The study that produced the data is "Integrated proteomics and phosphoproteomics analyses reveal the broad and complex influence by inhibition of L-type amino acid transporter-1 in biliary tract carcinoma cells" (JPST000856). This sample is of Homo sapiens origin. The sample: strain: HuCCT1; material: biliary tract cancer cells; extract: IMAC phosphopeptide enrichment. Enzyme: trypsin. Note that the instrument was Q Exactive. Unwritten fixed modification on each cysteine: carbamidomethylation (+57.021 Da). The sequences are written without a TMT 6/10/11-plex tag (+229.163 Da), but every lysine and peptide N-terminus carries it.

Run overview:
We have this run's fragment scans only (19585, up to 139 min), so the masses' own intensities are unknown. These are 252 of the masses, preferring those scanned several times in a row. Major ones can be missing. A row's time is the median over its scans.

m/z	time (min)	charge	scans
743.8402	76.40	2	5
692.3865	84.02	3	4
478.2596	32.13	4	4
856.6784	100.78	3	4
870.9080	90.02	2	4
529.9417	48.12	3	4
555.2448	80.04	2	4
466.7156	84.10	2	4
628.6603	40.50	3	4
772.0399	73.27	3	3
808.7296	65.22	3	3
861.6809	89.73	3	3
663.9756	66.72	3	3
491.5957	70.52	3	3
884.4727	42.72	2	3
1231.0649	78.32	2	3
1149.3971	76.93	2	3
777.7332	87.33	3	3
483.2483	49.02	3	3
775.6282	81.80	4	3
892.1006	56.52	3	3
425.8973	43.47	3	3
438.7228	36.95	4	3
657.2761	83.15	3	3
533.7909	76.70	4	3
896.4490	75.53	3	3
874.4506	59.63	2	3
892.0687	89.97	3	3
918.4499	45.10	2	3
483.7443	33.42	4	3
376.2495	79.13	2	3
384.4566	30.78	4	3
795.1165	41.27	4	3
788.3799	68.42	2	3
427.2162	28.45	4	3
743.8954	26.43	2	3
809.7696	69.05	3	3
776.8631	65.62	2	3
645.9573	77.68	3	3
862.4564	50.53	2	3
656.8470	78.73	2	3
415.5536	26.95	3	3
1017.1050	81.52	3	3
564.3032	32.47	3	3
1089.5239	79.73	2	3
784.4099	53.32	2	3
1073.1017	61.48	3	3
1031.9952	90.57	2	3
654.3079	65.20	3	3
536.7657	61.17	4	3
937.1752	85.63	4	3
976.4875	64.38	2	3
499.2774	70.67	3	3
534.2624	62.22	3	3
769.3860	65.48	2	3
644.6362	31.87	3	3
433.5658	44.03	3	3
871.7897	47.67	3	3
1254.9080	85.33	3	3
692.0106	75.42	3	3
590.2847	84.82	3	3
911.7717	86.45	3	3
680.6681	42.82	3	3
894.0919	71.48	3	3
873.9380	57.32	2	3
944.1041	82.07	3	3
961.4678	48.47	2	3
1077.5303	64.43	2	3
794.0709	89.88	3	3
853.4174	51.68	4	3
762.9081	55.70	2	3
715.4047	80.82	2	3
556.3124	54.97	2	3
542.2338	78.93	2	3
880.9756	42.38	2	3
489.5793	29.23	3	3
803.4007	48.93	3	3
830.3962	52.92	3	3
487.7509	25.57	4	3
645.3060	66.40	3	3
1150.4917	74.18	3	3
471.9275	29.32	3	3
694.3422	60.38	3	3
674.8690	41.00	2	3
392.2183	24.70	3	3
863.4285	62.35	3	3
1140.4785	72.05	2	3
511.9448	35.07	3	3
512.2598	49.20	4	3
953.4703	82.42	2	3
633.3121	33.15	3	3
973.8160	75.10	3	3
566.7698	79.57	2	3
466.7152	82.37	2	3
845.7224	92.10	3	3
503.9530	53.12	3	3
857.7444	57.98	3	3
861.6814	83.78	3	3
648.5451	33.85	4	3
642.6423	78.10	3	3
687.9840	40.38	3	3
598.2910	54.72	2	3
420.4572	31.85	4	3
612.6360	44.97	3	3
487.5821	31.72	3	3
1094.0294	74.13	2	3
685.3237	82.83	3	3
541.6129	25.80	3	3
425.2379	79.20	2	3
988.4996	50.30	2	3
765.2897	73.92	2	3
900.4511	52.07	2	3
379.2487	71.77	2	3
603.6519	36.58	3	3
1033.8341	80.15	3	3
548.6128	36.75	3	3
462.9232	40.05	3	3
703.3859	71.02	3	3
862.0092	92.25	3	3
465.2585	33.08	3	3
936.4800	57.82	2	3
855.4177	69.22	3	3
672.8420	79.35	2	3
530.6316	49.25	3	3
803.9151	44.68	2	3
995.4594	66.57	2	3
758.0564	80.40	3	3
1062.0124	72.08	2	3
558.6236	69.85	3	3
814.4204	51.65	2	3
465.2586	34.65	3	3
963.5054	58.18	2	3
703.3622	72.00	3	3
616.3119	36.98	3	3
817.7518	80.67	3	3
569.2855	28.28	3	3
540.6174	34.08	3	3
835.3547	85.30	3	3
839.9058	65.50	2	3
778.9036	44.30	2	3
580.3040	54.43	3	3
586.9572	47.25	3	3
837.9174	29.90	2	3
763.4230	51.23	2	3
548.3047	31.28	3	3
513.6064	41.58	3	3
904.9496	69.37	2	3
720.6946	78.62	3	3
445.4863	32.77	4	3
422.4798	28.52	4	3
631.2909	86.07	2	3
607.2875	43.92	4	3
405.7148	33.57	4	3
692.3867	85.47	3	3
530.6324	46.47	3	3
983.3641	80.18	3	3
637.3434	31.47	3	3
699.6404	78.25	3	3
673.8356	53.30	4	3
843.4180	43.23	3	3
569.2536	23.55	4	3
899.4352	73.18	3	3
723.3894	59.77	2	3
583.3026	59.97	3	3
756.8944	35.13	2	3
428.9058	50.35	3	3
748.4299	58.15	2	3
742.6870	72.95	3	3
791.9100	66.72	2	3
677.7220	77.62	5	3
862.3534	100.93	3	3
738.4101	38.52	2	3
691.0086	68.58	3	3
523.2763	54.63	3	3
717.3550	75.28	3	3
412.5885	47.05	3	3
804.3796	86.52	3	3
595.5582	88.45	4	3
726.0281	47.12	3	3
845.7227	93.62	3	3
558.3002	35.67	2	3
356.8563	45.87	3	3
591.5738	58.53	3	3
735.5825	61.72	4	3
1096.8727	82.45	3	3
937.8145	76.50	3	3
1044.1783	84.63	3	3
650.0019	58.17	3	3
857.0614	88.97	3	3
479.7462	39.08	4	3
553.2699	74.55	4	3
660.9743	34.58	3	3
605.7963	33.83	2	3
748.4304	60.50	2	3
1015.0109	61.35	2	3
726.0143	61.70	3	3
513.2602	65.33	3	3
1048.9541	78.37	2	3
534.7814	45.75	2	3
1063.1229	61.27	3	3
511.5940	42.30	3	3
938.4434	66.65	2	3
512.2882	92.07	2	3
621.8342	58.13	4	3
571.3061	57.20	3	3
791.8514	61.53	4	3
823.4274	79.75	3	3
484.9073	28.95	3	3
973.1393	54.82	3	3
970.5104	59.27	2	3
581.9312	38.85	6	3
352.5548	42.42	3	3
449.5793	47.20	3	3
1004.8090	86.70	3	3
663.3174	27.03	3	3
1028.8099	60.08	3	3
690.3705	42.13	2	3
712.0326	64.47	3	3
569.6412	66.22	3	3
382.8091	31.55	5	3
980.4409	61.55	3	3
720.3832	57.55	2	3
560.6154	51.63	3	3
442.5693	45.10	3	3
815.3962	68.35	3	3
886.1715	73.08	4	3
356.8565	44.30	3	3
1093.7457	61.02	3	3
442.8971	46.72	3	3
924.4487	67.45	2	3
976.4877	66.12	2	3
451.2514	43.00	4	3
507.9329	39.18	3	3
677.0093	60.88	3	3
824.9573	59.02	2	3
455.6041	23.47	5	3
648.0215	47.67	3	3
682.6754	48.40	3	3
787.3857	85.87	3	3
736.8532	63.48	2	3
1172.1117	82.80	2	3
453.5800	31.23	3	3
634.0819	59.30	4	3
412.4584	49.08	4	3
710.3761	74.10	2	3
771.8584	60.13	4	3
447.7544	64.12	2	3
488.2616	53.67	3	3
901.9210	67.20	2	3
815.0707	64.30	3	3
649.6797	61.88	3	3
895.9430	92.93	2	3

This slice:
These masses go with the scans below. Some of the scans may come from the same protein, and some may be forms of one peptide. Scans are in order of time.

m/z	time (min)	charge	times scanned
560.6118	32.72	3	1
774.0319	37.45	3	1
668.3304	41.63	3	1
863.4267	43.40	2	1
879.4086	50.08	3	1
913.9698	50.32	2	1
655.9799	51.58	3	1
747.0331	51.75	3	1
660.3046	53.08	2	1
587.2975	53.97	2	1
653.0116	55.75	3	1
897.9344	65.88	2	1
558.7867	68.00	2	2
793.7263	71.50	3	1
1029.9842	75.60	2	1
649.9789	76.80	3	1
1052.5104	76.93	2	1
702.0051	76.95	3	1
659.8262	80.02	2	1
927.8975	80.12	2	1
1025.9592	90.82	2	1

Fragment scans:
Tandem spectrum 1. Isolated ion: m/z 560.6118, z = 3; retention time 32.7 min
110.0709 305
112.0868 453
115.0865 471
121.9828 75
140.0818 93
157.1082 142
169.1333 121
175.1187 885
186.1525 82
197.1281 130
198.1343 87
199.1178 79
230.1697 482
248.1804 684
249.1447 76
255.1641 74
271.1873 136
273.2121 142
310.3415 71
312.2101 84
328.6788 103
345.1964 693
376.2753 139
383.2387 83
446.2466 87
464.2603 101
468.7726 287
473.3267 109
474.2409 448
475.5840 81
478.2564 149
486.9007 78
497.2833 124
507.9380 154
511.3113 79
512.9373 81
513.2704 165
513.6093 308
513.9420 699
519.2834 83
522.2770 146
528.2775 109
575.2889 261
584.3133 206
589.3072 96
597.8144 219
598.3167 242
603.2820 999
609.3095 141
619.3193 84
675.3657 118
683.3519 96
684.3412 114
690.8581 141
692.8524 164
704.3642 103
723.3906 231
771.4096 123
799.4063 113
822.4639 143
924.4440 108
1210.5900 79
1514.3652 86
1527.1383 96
Proposed peptide: no reliable match

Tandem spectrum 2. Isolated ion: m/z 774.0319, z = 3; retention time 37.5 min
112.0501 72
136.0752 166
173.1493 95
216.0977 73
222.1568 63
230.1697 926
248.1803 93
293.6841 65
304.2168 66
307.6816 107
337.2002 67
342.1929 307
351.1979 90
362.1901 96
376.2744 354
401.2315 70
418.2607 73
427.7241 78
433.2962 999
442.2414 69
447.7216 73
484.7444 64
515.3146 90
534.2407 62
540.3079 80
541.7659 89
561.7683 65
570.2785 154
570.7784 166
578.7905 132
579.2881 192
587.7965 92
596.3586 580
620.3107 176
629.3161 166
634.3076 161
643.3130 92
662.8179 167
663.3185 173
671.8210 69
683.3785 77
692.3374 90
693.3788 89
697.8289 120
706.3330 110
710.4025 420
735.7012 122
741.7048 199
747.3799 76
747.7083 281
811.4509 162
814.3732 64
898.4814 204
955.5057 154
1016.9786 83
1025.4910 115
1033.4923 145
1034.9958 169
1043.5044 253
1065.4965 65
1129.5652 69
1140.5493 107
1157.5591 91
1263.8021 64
Proposed peptide: GNRGS[Phospho]GGGGGGGGQGSTNYGK (prob. 99%)
Fragment ions:
| m/z | ion |
|---|---|
| 136.0752 | imm. Y |
| 216.0977 | TN internal |
| 230.1697 | tag ion |
| 307.6816 | b4++ |
| 342.1929 | b5-H3PO4++ |
| 376.2744 | y1 |
| 401.2315 | b2 |
| 427.7241 | b8-H3PO4++ |
| 433.2962 | y2 |
| 484.7444 | b10-H3PO4++ |
| 540.3079 | b3-NH3 |
| 541.7659 | b12-H3PO4++ |
| 570.2785 | b13-H3PO4++ |
| 570.7784 | b13-H3PO4++ iso1 |
| 596.3586 | y3 |
| 634.3076 | b14-H3PO4++ |
| 662.8179 | b15-H3PO4++ |
| 663.3185 | b15-H3PO4++ iso1 |
| 683.3785 | b5-H3PO4 |
| 693.3788 | y4-NH3 |
| 706.3330 | b16-H3PO4++ |
| 710.4025 | y4 |
| 811.4509 | y5 |
| 898.4814 | y6 |
| 955.5057 | y7 |

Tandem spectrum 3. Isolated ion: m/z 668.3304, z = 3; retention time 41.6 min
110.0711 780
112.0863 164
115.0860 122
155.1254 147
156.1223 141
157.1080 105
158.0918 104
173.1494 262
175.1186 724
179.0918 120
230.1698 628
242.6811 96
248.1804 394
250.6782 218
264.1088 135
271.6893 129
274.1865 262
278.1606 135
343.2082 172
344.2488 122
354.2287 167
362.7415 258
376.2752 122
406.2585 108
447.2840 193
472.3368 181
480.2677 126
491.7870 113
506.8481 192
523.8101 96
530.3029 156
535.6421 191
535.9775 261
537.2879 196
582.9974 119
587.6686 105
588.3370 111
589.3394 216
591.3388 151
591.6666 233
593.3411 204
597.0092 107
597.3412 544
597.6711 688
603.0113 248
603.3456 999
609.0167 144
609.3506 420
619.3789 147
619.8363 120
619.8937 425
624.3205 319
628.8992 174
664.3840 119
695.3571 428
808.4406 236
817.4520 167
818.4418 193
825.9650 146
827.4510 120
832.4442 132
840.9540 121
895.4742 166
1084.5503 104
Proposed peptide: RRLS[Phospho]STSLASGHS[Phospho]VR (prob. 90%); or RRLSS[Phospho]TSLASGHS[Phospho]VR (prob. 5%)
These differ only in where the modification sits.
Fragment ions for the leading candidate:
| m/z | ion |
|---|---|
| 110.0711 | imm. H |
| 112.0863 | imm. R-NH3 |
| 157.1080 | y1-H2O |
| 158.0918 | y1-NH3 |
| 175.1186 | y1 |
| 230.1698 | tag ion |
| 271.6893 | b2++ |
| 274.1865 | y2 |
| 343.2082 | y3-H3PO4 |
| 362.7415 | b4-H3PO4++ |
| 406.2585 | b5-H3PO4++ |
| 480.2677 | y4-H3PO4 |
| 537.2879 | y5-H3PO4 |
| 624.3205 | y6-H3PO4 |
| 664.3840 | b11-H3PO4++ |
| 695.3571 | y7-H3PO4 |
| 808.4406 | y8-H3PO4 |
| 895.4742 | y9-H3PO4 |

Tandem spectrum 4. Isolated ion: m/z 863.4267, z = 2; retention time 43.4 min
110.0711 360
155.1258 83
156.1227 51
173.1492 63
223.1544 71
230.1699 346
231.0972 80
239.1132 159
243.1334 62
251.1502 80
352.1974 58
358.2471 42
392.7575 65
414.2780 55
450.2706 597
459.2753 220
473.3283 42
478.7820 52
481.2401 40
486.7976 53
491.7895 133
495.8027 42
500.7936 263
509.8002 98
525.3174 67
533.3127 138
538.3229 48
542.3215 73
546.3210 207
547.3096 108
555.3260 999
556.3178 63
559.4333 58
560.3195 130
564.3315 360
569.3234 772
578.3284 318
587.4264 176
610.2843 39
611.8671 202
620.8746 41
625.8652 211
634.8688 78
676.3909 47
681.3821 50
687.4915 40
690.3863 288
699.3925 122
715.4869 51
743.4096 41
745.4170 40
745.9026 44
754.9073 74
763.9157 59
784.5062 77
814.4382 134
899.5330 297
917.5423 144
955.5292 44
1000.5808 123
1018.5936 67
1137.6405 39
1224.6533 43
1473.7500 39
Proposed peptide: KQSDTHLEET[Phospho] (prob. 75%); or KQSDT[Phospho]HLEET (prob. 20%)
These differ only in where the modification sits.
Fragment ions for the leading candidate:
| m/z | ion |
|---|---|
| 110.0711 | imm. H |
| 223.1544 | HL-CO internal |
| 230.1699 | tag ion |
| 231.0972 | y2-H3PO4 |
| 239.1132 | TH internal |
| 243.1334 | LE internal |
| 251.1502 | HL internal |
| 352.1974 | THL internal |
| 481.2401 | THLE internal |
| 500.7936 | b5-H2O++ |
| 509.8002 | b5++ |
| 559.4333 | a1 |
| 569.3234 | b6-H2O++ |
| 578.3284 | b6++ |
| 587.4264 | b1 |
| 610.2843 | y5-H3PO4 |
| 625.8652 | b7-H2O++ |
| 634.8688 | b7++ |
| 687.4915 | a2 |
| 690.3863 | b8-H2O++ |
| 699.3925 | b8++ |
| 715.4869 | b2 |
| 754.9073 | b9-H2O++ |
| 763.9157 | b9++ |
| 784.5062 | b3-H2O |
| 814.4382 | precursor-H3PO4++ |
| 899.5330 | b4-H2O |
| 917.5423 | b4 |
| 1000.5808 | b5-H2O |
| 1018.5936 | b5 |
| 1137.6405 | b6-H2O |

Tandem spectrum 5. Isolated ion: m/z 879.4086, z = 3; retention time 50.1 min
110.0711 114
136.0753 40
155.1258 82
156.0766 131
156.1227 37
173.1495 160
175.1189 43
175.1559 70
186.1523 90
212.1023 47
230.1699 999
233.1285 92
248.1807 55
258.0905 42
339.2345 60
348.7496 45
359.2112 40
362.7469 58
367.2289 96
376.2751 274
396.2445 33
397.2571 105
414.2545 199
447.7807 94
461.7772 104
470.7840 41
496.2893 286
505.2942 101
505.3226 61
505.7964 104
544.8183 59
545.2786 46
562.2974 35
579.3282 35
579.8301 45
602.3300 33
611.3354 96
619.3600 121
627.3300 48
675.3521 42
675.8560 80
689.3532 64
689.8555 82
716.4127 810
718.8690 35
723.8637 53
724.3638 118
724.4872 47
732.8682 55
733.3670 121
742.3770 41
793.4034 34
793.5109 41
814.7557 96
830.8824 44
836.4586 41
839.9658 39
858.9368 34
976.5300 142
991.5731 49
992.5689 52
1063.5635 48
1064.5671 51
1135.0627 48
Proposed peptide: HKS[Phospho]ES[Phospho]PCESPYPNEK (prob. 85%); or HKS[Phospho]ESPCES[Phospho]PYPNEK (prob. 10%)
These differ only in where the modification sits.
Fragment ions for the leading candidate:
| m/z | ion |
|---|---|
| 110.0711 | imm. H |
| 136.0753 | imm. Y |
| 230.1699 | tag ion |
| 339.2345 | a1 |
| 362.7469 | b2++ |
| 367.2289 | b1 |
| 376.2751 | y1 |
| 397.2571 | b3-H3PO4++ |
| 461.7772 | b4-H3PO4++ |
| 505.3226 | y2 |
| 545.2786 | b5-H3PO4++ |
| 602.3300 | y3-NH3 |
| 619.3600 | y3 |
| 716.4127 | y4 |
| 724.4872 | b2 |
| 793.5109 | b3-H3PO4 |
| 976.5300 | y6 |
| 1063.5635 | y7 |
| 1064.5671 | y7 iso1 |

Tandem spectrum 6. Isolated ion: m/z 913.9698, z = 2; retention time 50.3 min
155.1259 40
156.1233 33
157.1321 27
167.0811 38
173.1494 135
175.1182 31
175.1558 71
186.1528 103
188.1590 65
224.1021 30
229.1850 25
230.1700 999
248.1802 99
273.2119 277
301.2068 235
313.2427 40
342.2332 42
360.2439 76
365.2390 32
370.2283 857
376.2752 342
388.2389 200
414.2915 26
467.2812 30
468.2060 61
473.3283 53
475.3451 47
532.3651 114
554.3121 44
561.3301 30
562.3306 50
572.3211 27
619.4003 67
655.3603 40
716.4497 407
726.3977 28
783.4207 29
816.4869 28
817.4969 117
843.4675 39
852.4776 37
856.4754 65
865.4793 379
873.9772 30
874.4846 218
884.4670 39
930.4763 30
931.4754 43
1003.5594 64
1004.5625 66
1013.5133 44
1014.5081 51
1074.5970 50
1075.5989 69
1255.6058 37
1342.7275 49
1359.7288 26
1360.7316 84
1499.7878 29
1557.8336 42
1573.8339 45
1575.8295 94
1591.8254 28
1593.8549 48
Proposed peptide: AS[Phospho]PSTAGETPSGVK (prob. 85%); or ASPST[Phospho]AGETPSGVK (prob. 15%)
These differ only in where the modification sits.
Fragment ions for the leading candidate:
| m/z | ion |
|---|---|
| 230.1700 | tag ion |
| 273.2119 | a1 |
| 301.2068 | b1 |
| 370.2283 | b2-H3PO4 |
| 376.2752 | y1 |
| 467.2812 | b3-H3PO4 |
| 468.2060 | b2 |
| 475.3451 | y2 |
| 532.3651 | y3 |
| 554.3121 | b4-H3PO4 |
| 619.4003 | y4 |
| 655.3603 | b5-H3PO4 |
| 716.4497 | y5 |
| 726.3977 | b6-H3PO4 |
| 783.4207 | b7-H3PO4 |
| 817.4969 | y6 |
| 1003.5594 | y8 |
| 1004.5625 | y8 iso1 |
| 1013.5133 | b9-H3PO4 |
| 1014.5081 | b9-H3PO4 iso1 |
| 1074.5970 | y9 |
| 1359.7288 | y12 |

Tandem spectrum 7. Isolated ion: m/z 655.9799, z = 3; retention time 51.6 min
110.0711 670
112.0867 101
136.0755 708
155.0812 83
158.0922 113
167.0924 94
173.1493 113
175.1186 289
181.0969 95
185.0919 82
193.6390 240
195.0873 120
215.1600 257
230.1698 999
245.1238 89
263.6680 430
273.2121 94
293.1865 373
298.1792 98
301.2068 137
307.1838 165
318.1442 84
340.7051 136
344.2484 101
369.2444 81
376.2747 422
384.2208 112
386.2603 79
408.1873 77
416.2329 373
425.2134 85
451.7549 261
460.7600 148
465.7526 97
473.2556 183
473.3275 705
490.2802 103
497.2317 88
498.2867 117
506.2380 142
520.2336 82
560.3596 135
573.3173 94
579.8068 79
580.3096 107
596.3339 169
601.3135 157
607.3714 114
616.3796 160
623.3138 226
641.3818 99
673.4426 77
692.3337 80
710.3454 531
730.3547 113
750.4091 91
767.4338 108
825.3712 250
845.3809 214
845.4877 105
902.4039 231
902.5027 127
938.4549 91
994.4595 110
Proposed peptide: RAS[Phospho]SPGYIDSPTYSR (prob. 85%); or RASS[Phospho]PGYIDSPTYSR (prob. 15%)
These differ only in where the modification sits.
Fragment ions for the leading candidate:
| m/z | ion |
|---|---|
| 112.0867 | imm. R-NH3 |
| 136.0755 | imm. Y |
| 158.0922 | y1-NH3 |
| 175.1186 | y1 |
| 193.6390 | b1++ |
| 230.1698 | tag ion |
| 245.1238 | y2-NH3 |
| 263.6680 | b3-H3PO4++ |
| 307.1838 | b4-H3PO4++ |
| 318.1442 | PGY internal |
| 384.2208 | b6-H3PO4++ |
| 408.1873 | y3-NH3 |
| 425.2134 | y3 |
| 465.7526 | b7-H3PO4++ |
| 579.8068 | b9-H3PO4++ |
| 580.3096 | b9-H3PO4++ iso1 |
| 623.3138 | y5 |
| 692.3337 | y6-H2O |
| 710.3454 | y6 |
| 767.4338 | b6-H3PO4 |
| 825.3712 | y7 |
| 938.4549 | y8 |

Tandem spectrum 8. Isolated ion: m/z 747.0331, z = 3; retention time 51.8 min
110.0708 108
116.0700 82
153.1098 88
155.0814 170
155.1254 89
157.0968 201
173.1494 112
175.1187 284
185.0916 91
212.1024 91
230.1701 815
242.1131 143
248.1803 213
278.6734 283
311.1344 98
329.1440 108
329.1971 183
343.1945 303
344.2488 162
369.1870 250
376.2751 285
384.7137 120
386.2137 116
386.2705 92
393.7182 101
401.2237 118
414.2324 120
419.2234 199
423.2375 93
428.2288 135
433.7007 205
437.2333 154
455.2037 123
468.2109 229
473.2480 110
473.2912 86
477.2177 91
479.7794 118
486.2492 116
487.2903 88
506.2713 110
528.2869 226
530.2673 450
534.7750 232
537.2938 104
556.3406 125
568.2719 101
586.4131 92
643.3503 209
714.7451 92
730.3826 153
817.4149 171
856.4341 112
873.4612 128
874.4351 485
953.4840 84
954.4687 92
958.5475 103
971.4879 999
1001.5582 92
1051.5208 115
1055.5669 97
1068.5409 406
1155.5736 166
Proposed peptide: RTS[Phospho]ETSISPPGSSIGSPNR (prob. 80%); or RT[Phospho]SETSISPPGSSIGSPNR (prob. 20%)
These differ only in where the modification sits.
Fragment ions for the leading candidate:
| m/z | ion |
|---|---|
| 155.0814 | PG internal |
| 157.0968 | SP-CO internal |
| 175.1187 | y1 |
| 185.0916 | SP internal |
| 212.1024 | PN internal |
| 230.1701 | tag ion |
| 242.1131 | PGS internal |
| 278.6734 | b3-H3PO4++ |
| 329.1440 | PGSS internal |
| 343.1945 | b4-H3PO4++ |
| 369.1870 | y3-NH3 |
| 386.2137 | y3 |
| 386.2705 | b1 |
| 393.7182 | b5-H3PO4++ |
| 433.7007 | b5-H2O++ |
| 437.2333 | b6-H3PO4++ |
| 473.2480 | y4 |
| 477.2177 | b6-H2O++ |
| 486.2492 | y10++ |
| 530.2673 | y5 |
| 534.7750 | y11++ |
| 537.2938 | b8-H3PO4++ |
| 556.3406 | b3-H3PO4 |
| 643.3503 | y6 |
| 730.3826 | y7 |
| 817.4149 | y8 |
| 873.4612 | b6-H3PO4 |
| 874.4351 | y9 |
| 953.4840 | y10-H2O |
| 954.4687 | y10-NH3 |
| 971.4879 | y10 |
| 1051.5208 | y11-NH3 |
| 1068.5409 | y11 |
| 1155.5736 | y12 |

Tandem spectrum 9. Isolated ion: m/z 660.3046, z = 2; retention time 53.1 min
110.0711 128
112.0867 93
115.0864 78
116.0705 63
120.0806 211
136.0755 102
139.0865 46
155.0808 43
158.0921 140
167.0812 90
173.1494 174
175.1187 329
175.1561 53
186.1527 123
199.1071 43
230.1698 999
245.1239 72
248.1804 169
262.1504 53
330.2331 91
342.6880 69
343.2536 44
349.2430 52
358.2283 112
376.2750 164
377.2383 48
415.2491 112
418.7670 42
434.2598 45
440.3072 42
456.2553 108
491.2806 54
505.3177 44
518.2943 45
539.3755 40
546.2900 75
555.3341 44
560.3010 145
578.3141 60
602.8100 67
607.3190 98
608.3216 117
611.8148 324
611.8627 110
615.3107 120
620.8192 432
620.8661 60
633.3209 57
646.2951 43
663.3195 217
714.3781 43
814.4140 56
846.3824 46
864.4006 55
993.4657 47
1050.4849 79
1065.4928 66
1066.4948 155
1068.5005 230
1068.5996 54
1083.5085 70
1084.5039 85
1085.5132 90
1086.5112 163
Proposed peptide: QGMS[Phospho]PTFSR (prob. 95%)
Fragment ions:
| m/z | ion |
|---|---|
| 112.0867 | imm. R-NH3 |
| 120.0806 | imm. F |
| 158.0921 | y1-NH3 |
| 175.1187 | y1 |
| 230.1698 | tag ion |
| 245.1239 | y2-NH3 |
| 262.1504 | y2 |
| 330.2331 | a1 |
| 358.2283 | b1 |
| 415.2491 | b2 |
| 518.2943 | a3 |
| 546.2900 | b3 |
| 607.3190 | y5 |
| 615.3107 | b4-H3PO4 |
| 864.4006 | y8-H3PO4 |

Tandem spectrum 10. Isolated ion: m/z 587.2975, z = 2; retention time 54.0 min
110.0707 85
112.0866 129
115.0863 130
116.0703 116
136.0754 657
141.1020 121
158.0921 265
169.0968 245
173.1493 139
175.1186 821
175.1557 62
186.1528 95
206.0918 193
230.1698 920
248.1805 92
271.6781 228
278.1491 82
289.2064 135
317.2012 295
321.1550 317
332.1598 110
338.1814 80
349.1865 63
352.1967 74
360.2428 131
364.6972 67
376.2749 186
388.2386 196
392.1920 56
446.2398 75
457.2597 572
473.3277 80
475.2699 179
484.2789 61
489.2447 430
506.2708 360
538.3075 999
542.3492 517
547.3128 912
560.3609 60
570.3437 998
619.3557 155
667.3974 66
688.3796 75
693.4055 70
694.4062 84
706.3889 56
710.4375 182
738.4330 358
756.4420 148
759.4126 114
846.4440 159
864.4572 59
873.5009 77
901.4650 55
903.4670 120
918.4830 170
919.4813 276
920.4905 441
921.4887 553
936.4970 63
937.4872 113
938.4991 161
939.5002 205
Proposed peptide: SAS[Phospho]LPAYR (prob. 99%)
Fragment ions:
| m/z | ion |
|---|---|
| 112.0866 | imm. R-NH3 |
| 136.0754 | imm. Y |
| 141.1020 | PA-CO internal |
| 158.0921 | y1-NH3 |
| 169.0968 | PA internal |
| 175.1186 | y1 |
| 230.1698 | tag ion |
| 289.2064 | a1 |
| 317.2012 | b1 |
| 321.1550 | y2-NH3 |
| 332.1598 | PAY internal |
| 338.1814 | y2 |
| 360.2428 | a2 |
| 388.2386 | b2 |
| 392.1920 | y3-NH3 |
| 457.2597 | b3-H3PO4 |
| 489.2447 | y4-NH3 |
| 506.2708 | y4 |
| 538.3075 | precursor-H3PO4++ |
| 570.3437 | b4-H3PO4 |
| 619.3557 | y5 |
| 667.3974 | b5-H3PO4 |
| 688.3796 | y6-H3PO4 |
| 738.4330 | b6-H3PO4 |
| 759.4126 | y7-H3PO4 |

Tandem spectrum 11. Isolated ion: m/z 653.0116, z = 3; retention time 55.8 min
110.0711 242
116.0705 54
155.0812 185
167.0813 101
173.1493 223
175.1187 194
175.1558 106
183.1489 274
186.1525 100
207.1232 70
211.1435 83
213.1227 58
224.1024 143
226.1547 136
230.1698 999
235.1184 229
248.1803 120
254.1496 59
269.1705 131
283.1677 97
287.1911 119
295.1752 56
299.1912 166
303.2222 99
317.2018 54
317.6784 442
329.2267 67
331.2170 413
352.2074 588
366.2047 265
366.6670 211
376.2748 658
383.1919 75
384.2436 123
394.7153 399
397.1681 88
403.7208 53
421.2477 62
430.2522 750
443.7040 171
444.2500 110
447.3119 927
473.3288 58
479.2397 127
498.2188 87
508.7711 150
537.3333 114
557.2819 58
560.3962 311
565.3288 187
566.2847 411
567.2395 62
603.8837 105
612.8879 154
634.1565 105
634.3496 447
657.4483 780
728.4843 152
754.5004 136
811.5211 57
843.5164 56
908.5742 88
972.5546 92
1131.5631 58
Proposed peptide: TTRDY[Phospho]EGPAIAPK (prob. 85%); or TT[Phospho]RDYEGPAIAPK (prob. 15%)
These differ only in where the modification sits.
Fragment ions for the leading candidate:
| m/z | ion |
|---|---|
| 230.1698 | tag ion |
| 303.2222 | a1 |
| 329.2267 | y4++ |
| 331.2170 | b1 |
| 376.2748 | y1 |
| 473.3288 | y2 |
| 657.4483 | y4 |
| 728.4843 | y5 |

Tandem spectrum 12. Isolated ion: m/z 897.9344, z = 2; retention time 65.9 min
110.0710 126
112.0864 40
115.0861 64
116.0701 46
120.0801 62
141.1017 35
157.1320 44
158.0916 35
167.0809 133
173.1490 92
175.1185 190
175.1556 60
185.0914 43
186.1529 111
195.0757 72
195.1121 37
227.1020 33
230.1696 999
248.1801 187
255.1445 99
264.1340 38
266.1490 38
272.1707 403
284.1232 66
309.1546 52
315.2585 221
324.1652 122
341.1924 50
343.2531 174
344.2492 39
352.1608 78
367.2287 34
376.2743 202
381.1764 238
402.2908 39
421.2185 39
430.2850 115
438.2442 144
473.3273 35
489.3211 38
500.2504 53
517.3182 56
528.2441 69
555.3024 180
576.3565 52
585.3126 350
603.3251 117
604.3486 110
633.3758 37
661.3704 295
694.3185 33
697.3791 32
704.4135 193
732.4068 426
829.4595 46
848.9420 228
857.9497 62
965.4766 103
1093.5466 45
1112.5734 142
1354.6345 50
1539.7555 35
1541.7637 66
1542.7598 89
Proposed peptide: LSSSGAPPADFPS[Phospho]PR (prob. 99%)
Fragment ions:
| m/z | ion |
|---|---|
| 112.0864 | imm. R-NH3 |
| 120.0801 | imm. F |
| 158.0916 | y1-NH3 |
| 175.1185 | y1 |
| 195.1121 | PP internal |
| 230.1696 | tag ion |
| 255.1445 | y2-NH3 |
| 266.1490 | APP internal |
| 272.1707 | y2 |
| 284.1232 | PAD internal |
| 315.2585 | a1 |
| 341.1924 | y3-H3PO4 |
| 343.2531 | b1 |
| 381.1764 | PPAD internal |
| 402.2908 | a2 |
| 430.2850 | b2 |
| 438.2442 | y4-H3PO4 |
| 489.3211 | a3 |
| 517.3182 | b3 |
| 528.2441 | PPADF internal |
| 576.3565 | a4 |
| 585.3126 | y5-H3PO4 |
| 604.3486 | b4 |
| 633.3758 | a5 |
| 661.3704 | b5 |
| 704.4135 | a6 |
| 732.4068 | b6 |
| 829.4595 | b7 |
| 848.9420 | precursor-H3PO4++ |
| 965.4766 | y9-H3PO4 |
| 1093.5466 | y11-H3PO4 |
| 1112.5734 | b10 |
| 1354.6345 | y14-H3PO4 |

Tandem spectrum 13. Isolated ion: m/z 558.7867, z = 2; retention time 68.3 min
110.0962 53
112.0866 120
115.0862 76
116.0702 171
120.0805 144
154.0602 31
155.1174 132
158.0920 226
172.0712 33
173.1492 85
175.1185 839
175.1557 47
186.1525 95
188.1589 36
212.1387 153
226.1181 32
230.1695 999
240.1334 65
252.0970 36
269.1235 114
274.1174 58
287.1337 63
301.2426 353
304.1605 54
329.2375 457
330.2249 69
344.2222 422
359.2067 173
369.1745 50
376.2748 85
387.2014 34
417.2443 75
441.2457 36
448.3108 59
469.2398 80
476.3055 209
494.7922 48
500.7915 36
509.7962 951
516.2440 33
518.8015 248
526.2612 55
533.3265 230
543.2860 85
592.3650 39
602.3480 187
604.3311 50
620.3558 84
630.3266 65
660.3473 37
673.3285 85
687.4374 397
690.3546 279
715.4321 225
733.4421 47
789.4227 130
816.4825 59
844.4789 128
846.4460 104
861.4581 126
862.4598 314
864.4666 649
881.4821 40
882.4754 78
Proposed peptide: VFGS[Phospho]LER (prob. 99%)
Fragment ions:
| m/z | ion |
|---|---|
| 112.0866 | imm. R-NH3 |
| 120.0805 | imm. F |
| 158.0920 | y1-NH3 |
| 175.1185 | y1 |
| 230.1695 | tag ion |
| 287.1337 | y2-NH3 |
| 301.2426 | a1 |
| 304.1605 | y2 |
| 329.2375 | b1 |
| 417.2443 | y3 |
| 448.3108 | a2 |
| 476.3055 | b2 |
| 509.7962 | precursor-H3PO4++ |
| 533.3265 | b3 |
| 543.2860 | y5-H3PO4 |
| 602.3480 | b4-H3PO4 |
| 690.3546 | y6-H3PO4 |
| 715.4321 | b5-H3PO4 |
| 844.4789 | b6-H3PO4 |

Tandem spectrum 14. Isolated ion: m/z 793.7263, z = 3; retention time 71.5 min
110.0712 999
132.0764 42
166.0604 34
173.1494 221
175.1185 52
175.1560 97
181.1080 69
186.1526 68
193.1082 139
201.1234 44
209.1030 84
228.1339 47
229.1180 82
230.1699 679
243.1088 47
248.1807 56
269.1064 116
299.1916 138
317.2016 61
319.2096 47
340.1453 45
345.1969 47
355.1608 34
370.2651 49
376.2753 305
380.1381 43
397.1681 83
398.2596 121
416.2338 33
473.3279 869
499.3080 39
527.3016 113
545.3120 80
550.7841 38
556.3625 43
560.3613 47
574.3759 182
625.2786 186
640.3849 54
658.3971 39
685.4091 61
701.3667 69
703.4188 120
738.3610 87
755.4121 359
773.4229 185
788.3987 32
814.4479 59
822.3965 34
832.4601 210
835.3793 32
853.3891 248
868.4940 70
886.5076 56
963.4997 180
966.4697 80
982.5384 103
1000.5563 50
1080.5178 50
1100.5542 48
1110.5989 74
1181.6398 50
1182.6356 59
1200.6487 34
Proposed peptide: S[Phospho]VELDLNQAHMEETPK (prob. 99%)
Fragment ions:
| m/z | ion |
|---|---|
| 110.0712 | imm. H |
| 181.1080 | AH-CO internal |
| 201.1234 | VE-CO internal |
| 209.1030 | AH internal |
| 228.1339 | LN internal |
| 229.1180 | VE internal |
| 230.1699 | tag ion |
| 243.1088 | NQ internal |
| 269.1064 | HM internal |
| 340.1453 | AHM internal |
| 376.2753 | y1 |
| 397.1681 | b1 |
| 398.2596 | b2-H3PO4 |
| 473.3279 | y2 |
| 527.3016 | b3-H3PO4 |
| 550.7841 | y7++ |
| 556.3625 | y3-H2O |
| 574.3759 | y3 |
| 625.2786 | b3 |
| 640.3849 | b4-H3PO4 |
| 685.4091 | y4-H2O |
| 703.4188 | y4 |
| 738.3610 | b4 |
| 755.4121 | b5-H3PO4 |
| 814.4479 | y5-H2O |
| 832.4601 | y5 |
| 835.3793 | b5-H2O |
| 853.3891 | b5 |
| 868.4940 | b6-H3PO4 |
| 963.4997 | y6 |
| 966.4697 | b6 |
| 982.5384 | b7-H3PO4 |
| 1080.5178 | b7 |
| 1100.5542 | y7 |
| 1110.5989 | b8-H3PO4 |
| 1181.6398 | b9-H3PO4 |
| 1182.6356 | b9-H3PO4 iso1 |

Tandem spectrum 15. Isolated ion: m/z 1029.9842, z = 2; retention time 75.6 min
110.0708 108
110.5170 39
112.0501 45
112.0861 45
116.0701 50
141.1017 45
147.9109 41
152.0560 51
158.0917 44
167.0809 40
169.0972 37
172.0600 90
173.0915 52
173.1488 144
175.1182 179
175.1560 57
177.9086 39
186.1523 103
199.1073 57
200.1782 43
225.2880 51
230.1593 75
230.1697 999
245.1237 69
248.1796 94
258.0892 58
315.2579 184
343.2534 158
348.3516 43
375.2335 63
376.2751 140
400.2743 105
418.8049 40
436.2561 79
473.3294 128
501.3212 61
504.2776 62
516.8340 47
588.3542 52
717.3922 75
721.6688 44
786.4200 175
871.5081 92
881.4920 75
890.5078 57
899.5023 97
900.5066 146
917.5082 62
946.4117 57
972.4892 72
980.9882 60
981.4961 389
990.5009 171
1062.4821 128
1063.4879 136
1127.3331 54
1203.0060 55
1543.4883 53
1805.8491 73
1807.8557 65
Proposed peptide: LGTSES[Phospho]LPCTAEELSR (prob. 95%)
Fragment ions:
| m/z | ion |
|---|---|
| 112.0861 | imm. R-NH3 |
| 158.0917 | y1-NH3 |
| 175.1182 | y1 |
| 230.1697 | tag ion |
| 245.1237 | y2-NH3 |
| 315.2579 | a1 |
| 343.2534 | b1 |
| 375.2335 | y3 |
| 400.2743 | b2 |
| 473.3294 | a3 |
| 501.3212 | b3 |
| 504.2776 | y4 |
| 588.3542 | b4 |
| 717.3922 | b5 |
| 786.4200 | b6-H3PO4 |
| 899.5023 | b7-H3PO4 |
| 980.9882 | precursor-H3PO4++ |
| 1062.4821 | y9 |
| 1063.4879 | y9 iso1 |

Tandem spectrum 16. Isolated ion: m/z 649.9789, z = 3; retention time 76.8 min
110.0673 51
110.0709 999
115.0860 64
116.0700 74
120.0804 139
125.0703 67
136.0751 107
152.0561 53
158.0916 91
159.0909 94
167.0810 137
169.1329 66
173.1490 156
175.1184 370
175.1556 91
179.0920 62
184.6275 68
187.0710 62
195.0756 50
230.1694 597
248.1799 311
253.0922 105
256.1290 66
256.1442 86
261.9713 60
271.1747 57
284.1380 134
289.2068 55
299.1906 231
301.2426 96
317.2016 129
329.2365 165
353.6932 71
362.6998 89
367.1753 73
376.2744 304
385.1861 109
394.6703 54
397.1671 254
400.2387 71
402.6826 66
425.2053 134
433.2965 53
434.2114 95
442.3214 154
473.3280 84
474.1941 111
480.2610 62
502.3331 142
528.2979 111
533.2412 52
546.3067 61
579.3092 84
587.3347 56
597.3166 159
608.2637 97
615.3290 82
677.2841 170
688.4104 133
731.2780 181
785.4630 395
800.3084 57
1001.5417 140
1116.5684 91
Proposed peptide: S[Phospho]PNSHDSEPWTLLR (prob. 85%); or SPNS[Phospho]HDSEPWTLLR (prob. 10%)
These differ only in where the modification sits.
Fragment ions for the leading candidate:
| m/z | ion |
|---|---|
| 110.0709 | imm. H |
| 158.0916 | y1-NH3 |
| 159.0909 | imm. W |
| 175.1184 | y1 |
| 230.1694 | tag ion |
| 253.0922 | HD internal |
| 256.1442 | PW-CO internal |
| 271.1747 | y2-NH3 |
| 284.1380 | PW internal |
| 367.1753 | PWT-H2O internal |
| 385.1861 | PWT internal |
| 397.1671 | b1 |
| 425.2053 | b6-H3PO4++ |
| 474.1941 | b6++ |
| 502.3331 | y4 |
| 533.2412 | b8-H3PO4++ |
| 597.3166 | b4-H3PO4 |
| 608.2637 | b3 |
| 677.2841 | b4-H2O |
| 688.4104 | y5 |
| 785.4630 | y6 |
| 1001.5417 | y8 |
| 1116.5684 | y9 |

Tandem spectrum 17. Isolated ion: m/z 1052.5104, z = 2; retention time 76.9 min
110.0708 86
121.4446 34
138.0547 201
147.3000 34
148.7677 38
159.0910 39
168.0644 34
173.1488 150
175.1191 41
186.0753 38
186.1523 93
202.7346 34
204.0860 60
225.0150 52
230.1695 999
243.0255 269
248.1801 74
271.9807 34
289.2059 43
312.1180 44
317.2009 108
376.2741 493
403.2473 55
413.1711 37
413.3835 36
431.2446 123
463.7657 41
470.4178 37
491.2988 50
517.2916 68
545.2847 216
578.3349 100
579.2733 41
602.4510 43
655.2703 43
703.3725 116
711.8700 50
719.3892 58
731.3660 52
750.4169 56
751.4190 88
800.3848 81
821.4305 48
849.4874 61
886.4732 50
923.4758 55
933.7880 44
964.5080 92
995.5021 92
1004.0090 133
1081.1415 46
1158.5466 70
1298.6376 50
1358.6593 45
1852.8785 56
Proposed peptide: SNNWS[Phospho]LEDVTASDK (prob. 90%)
Fragment ions:
| m/z | ion |
|---|---|
| 159.0910 | imm. W |
| 230.1695 | tag ion |
| 289.2059 | a1 |
| 317.2009 | b1 |
| 376.2741 | y1 |
| 403.2473 | a2 |
| 431.2446 | b2 |
| 491.2988 | y2 |
| 517.2916 | a3 |
| 545.2847 | b3 |
| 578.3349 | y3 |
| 703.3725 | a4 |
| 731.3660 | b4 |
| 750.4169 | y5 |
| 800.3848 | b5-H3PO4 |
| 849.4874 | y6 |
| 964.5080 | y7 |

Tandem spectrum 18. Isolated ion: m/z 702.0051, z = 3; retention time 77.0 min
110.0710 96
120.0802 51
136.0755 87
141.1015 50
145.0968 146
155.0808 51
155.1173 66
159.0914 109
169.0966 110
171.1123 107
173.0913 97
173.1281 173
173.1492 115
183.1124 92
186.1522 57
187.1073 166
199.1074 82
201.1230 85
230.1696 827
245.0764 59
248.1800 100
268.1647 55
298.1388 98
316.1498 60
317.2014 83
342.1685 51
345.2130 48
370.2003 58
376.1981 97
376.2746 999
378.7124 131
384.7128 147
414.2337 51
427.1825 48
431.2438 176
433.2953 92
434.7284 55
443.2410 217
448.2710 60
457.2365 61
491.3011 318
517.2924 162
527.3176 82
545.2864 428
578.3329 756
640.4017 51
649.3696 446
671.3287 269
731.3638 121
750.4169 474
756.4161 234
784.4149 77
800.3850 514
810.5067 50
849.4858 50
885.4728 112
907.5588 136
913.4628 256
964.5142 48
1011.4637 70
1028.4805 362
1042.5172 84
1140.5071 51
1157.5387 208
Same neutral mass as scan 17, at another charge and at about the same time. Shared peaks include that scan's b3, b4, y1, y2, y3, y5, y6 and y7.
Proposed peptide: SNNWS[Phospho]LEDVTASDK (prob. 99%)
Fragment ions:
| m/z | ion |
|---|---|
| 145.0968 | TA-CO internal |
| 155.0808 | TA-H2O internal |
| 159.0914 | imm. W |
| 173.0913 | TA internal |
| 173.1281 | VT-CO internal |
| 183.1124 | VT-H2O internal |
| 201.1230 | VT internal |
| 230.1696 | tag ion |
| 245.0764 | ED internal |
| 298.1388 | DVT-H2O internal |
| 316.1498 | DVT internal |
| 317.2014 | b1 |
| 376.2746 | y1 |
| 431.2438 | b2 |
| 491.3011 | y2 |
| 517.2924 | a3 |
| 545.2864 | b3 |
| 578.3329 | y3 |
| 649.3696 | y4 |
| 731.3638 | b4 |
| 750.4169 | y5 |
| 800.3850 | b5-H3PO4 |
| 849.4858 | y6 |
| 913.4628 | b6-H3PO4 |
| 964.5142 | y7 |
| 1042.5172 | b7-H3PO4 |
| 1157.5387 | b8-H3PO4 |

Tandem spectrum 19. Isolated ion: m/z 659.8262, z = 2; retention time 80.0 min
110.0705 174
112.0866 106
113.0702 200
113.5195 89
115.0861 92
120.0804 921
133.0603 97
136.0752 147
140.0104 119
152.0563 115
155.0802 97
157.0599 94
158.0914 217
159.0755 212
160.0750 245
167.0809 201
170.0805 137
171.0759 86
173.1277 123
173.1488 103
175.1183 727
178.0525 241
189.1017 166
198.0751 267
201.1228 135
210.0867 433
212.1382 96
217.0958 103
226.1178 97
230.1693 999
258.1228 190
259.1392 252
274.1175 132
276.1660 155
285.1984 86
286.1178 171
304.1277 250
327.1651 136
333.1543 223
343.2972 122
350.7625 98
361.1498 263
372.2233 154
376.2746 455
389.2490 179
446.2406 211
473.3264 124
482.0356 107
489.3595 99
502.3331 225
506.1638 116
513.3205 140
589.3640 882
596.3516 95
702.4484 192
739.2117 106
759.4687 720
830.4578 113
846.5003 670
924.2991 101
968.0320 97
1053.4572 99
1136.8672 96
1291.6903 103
Proposed peptide: unassigned

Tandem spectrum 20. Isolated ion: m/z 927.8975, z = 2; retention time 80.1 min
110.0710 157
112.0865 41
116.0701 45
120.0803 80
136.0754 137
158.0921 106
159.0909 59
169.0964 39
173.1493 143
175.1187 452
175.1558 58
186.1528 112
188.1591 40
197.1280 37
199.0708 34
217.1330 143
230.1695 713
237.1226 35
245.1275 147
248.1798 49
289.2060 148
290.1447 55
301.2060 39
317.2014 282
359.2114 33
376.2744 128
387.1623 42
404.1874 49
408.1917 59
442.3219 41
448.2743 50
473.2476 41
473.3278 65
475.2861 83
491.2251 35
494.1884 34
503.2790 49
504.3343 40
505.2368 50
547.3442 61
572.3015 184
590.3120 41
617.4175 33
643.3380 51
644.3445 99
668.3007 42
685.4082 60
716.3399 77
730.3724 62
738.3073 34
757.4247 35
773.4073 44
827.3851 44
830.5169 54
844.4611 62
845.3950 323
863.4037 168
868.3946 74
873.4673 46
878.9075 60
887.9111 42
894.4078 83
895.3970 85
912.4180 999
Proposed peptide: SWSAS[Phospho]DPFYTNDR (prob. 85%); or SWS[Phospho]ASDPFYTNDR (prob. 10%)
These differ only in where the modification sits.
Fragment ions for the leading candidate:
| m/z | ion |
|---|---|
| 112.0865 | imm. R-NH3 |
| 120.0803 | imm. F |
| 136.0754 | imm. Y |
| 158.0921 | y1-NH3 |
| 159.0909 | imm. W |
| 175.1187 | y1 |
| 217.1330 | PF-CO internal |
| 230.1695 | tag ion |
| 245.1275 | PF internal |
| 289.2060 | a1 |
| 290.1447 | y2 |
| 317.2014 | b1 |
| 387.1623 | y3-NH3 |
| 404.1874 | y3 |
| 408.1917 | PFY internal |
| 475.2861 | a2 |
| 494.1884 | YTND internal |
| 503.2790 | b2 |
| 505.2368 | y4 |
| 572.3015 | b3-H2O |
| 590.3120 | b3 |
| 643.3380 | b4-H2O |
| 668.3007 | y5 |
| 730.3724 | b5-H3PO4 |
| 738.3073 | PFYTND internal |
| 845.3950 | b6-H3PO4 |
| 878.9075 | precursor-H3PO4++ |
| 894.4078 | y7-H2O |
| 895.3970 | y7-NH3 |
| 912.4180 | y7 |

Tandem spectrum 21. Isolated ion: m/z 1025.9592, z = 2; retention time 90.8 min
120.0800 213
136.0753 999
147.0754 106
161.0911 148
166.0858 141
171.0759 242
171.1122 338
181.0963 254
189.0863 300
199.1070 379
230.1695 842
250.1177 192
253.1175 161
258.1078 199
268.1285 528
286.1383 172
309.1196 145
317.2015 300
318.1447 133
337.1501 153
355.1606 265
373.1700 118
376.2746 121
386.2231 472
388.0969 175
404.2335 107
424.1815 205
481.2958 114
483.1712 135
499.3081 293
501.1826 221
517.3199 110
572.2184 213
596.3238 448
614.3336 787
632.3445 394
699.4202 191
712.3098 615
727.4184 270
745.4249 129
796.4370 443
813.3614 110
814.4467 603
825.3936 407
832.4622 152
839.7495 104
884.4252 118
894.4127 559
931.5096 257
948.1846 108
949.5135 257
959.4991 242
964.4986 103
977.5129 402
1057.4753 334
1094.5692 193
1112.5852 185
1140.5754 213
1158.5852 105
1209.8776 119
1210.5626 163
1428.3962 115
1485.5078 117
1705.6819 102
Proposed peptide: SS[Phospho]LDLSYYPTSSSTSF (prob. 85%); or SSLDLS[Phospho]YYPTSSSTSF (prob. 5%)
These differ only in where the modification sits.
Fragment ions for the leading candidate:
| m/z | ion |
|---|---|
| 120.0800 | imm. F |
| 136.0753 | imm. Y |
| 161.0911 | TS-CO internal |
| 166.0858 | y1 |
| 171.0759 | TS-H2O internal |
| 171.1122 | PT-CO internal |
| 181.0963 | PT-H2O internal |
| 189.0863 | TS internal |
| 199.1070 | PT internal |
| 230.1695 | tag ion |
| 253.1175 | y2 |
| 268.1285 | PTS-H2O internal |
| 286.1383 | PTS internal |
| 317.2015 | b1 |
| 373.1700 | PTSS internal |
| 386.2231 | b2-H3PO4 |
| 499.3081 | b3-H3PO4 |
| 614.3336 | b4-H3PO4 |
| 712.3098 | b4 |
| 727.4184 | b5-H3PO4 |
| 813.3614 | y8 |
| 814.4467 | b6-H3PO4 |
| 825.3936 | b5 |
| 894.4127 | b6-H2O |
| 977.5129 | b7-H3PO4 |
| 1057.4753 | b7-H2O |
| 1140.5754 | b8-H3PO4 |

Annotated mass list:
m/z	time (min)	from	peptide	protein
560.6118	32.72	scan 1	unknown	-
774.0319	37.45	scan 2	GNRGS[Phospho]GGGGGGGGQGSTNYGK	HNRNPAB
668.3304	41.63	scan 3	RRLS[Phospho]STSLASGHS[Phospho]VR (site uncertain)	PRKD2
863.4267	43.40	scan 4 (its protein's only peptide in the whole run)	KQSDTHLEET[Phospho] (site uncertain)	CD274 (rests on one peptide)
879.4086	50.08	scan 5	HKS[Phospho]ES[Phospho]PCESPYPNEK (site uncertain)	THOC2
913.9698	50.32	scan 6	AS[Phospho]PSTAGETPSGVK (site uncertain)	EIF2B4
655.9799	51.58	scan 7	RAS[Phospho]SPGYIDSPTYSR (site uncertain)	ABLIM3
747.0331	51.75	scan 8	RTS[Phospho]ETSISPPGSSIGSPNR (site uncertain)	ABLIM3
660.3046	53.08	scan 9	QGMS[Phospho]PTFSR	ABLIM3
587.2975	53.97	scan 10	SAS[Phospho]LPAYR	ABLIM3
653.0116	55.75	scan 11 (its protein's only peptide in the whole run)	TTRDY[Phospho]EGPAIAPK (site uncertain)	KIF3B (rests on one peptide)
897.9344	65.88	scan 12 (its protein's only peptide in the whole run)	LSSSGAPPADFPS[Phospho]PR	HELB (rests on one peptide)
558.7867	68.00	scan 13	VFGS[Phospho]LER	MELK
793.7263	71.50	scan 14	S[Phospho]VELDLNQAHMEETPK	MELK
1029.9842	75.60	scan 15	LGTSES[Phospho]LPCTAEELSR	PRKD2
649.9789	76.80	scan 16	S[Phospho]PNSHDSEPWTLLR (site uncertain)	CAMSAP1
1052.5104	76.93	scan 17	SNNWS[Phospho]LEDVTASDK	MELK
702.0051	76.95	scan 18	SNNWS[Phospho]LEDVTASDK	MELK
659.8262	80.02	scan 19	unknown	-
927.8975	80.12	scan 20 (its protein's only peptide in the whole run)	SWSAS[Phospho]DPFYTNDR (site uncertain)	ATP11B (rests on one peptide)
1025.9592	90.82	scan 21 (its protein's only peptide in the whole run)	SS[Phospho]LDLSYYPTSSSTSF (site uncertain)	EMD (rests on one peptide)

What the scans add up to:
- Scans 3 and 15: 2 peptides of Serine/threonine-protein kinase D2 (PRKD2, Q9BZL6). These scans cover residues 194-224 of its 878 residues.
- Scans 7, 8, 9 and 10: 4 peptides of Actin-binding LIM protein 3 (ABLIM3, O94929). These scans cover residues 275-293, 370-393 and 583-590 of its 683 residues.
- Scans 13, 14, 17 and 18: 3 peptides of Maternal embryonic leucine zipper kinase (MELK, Q14680). These scans cover residues 352-365, 505-520 and 526-532 of its 651 residues.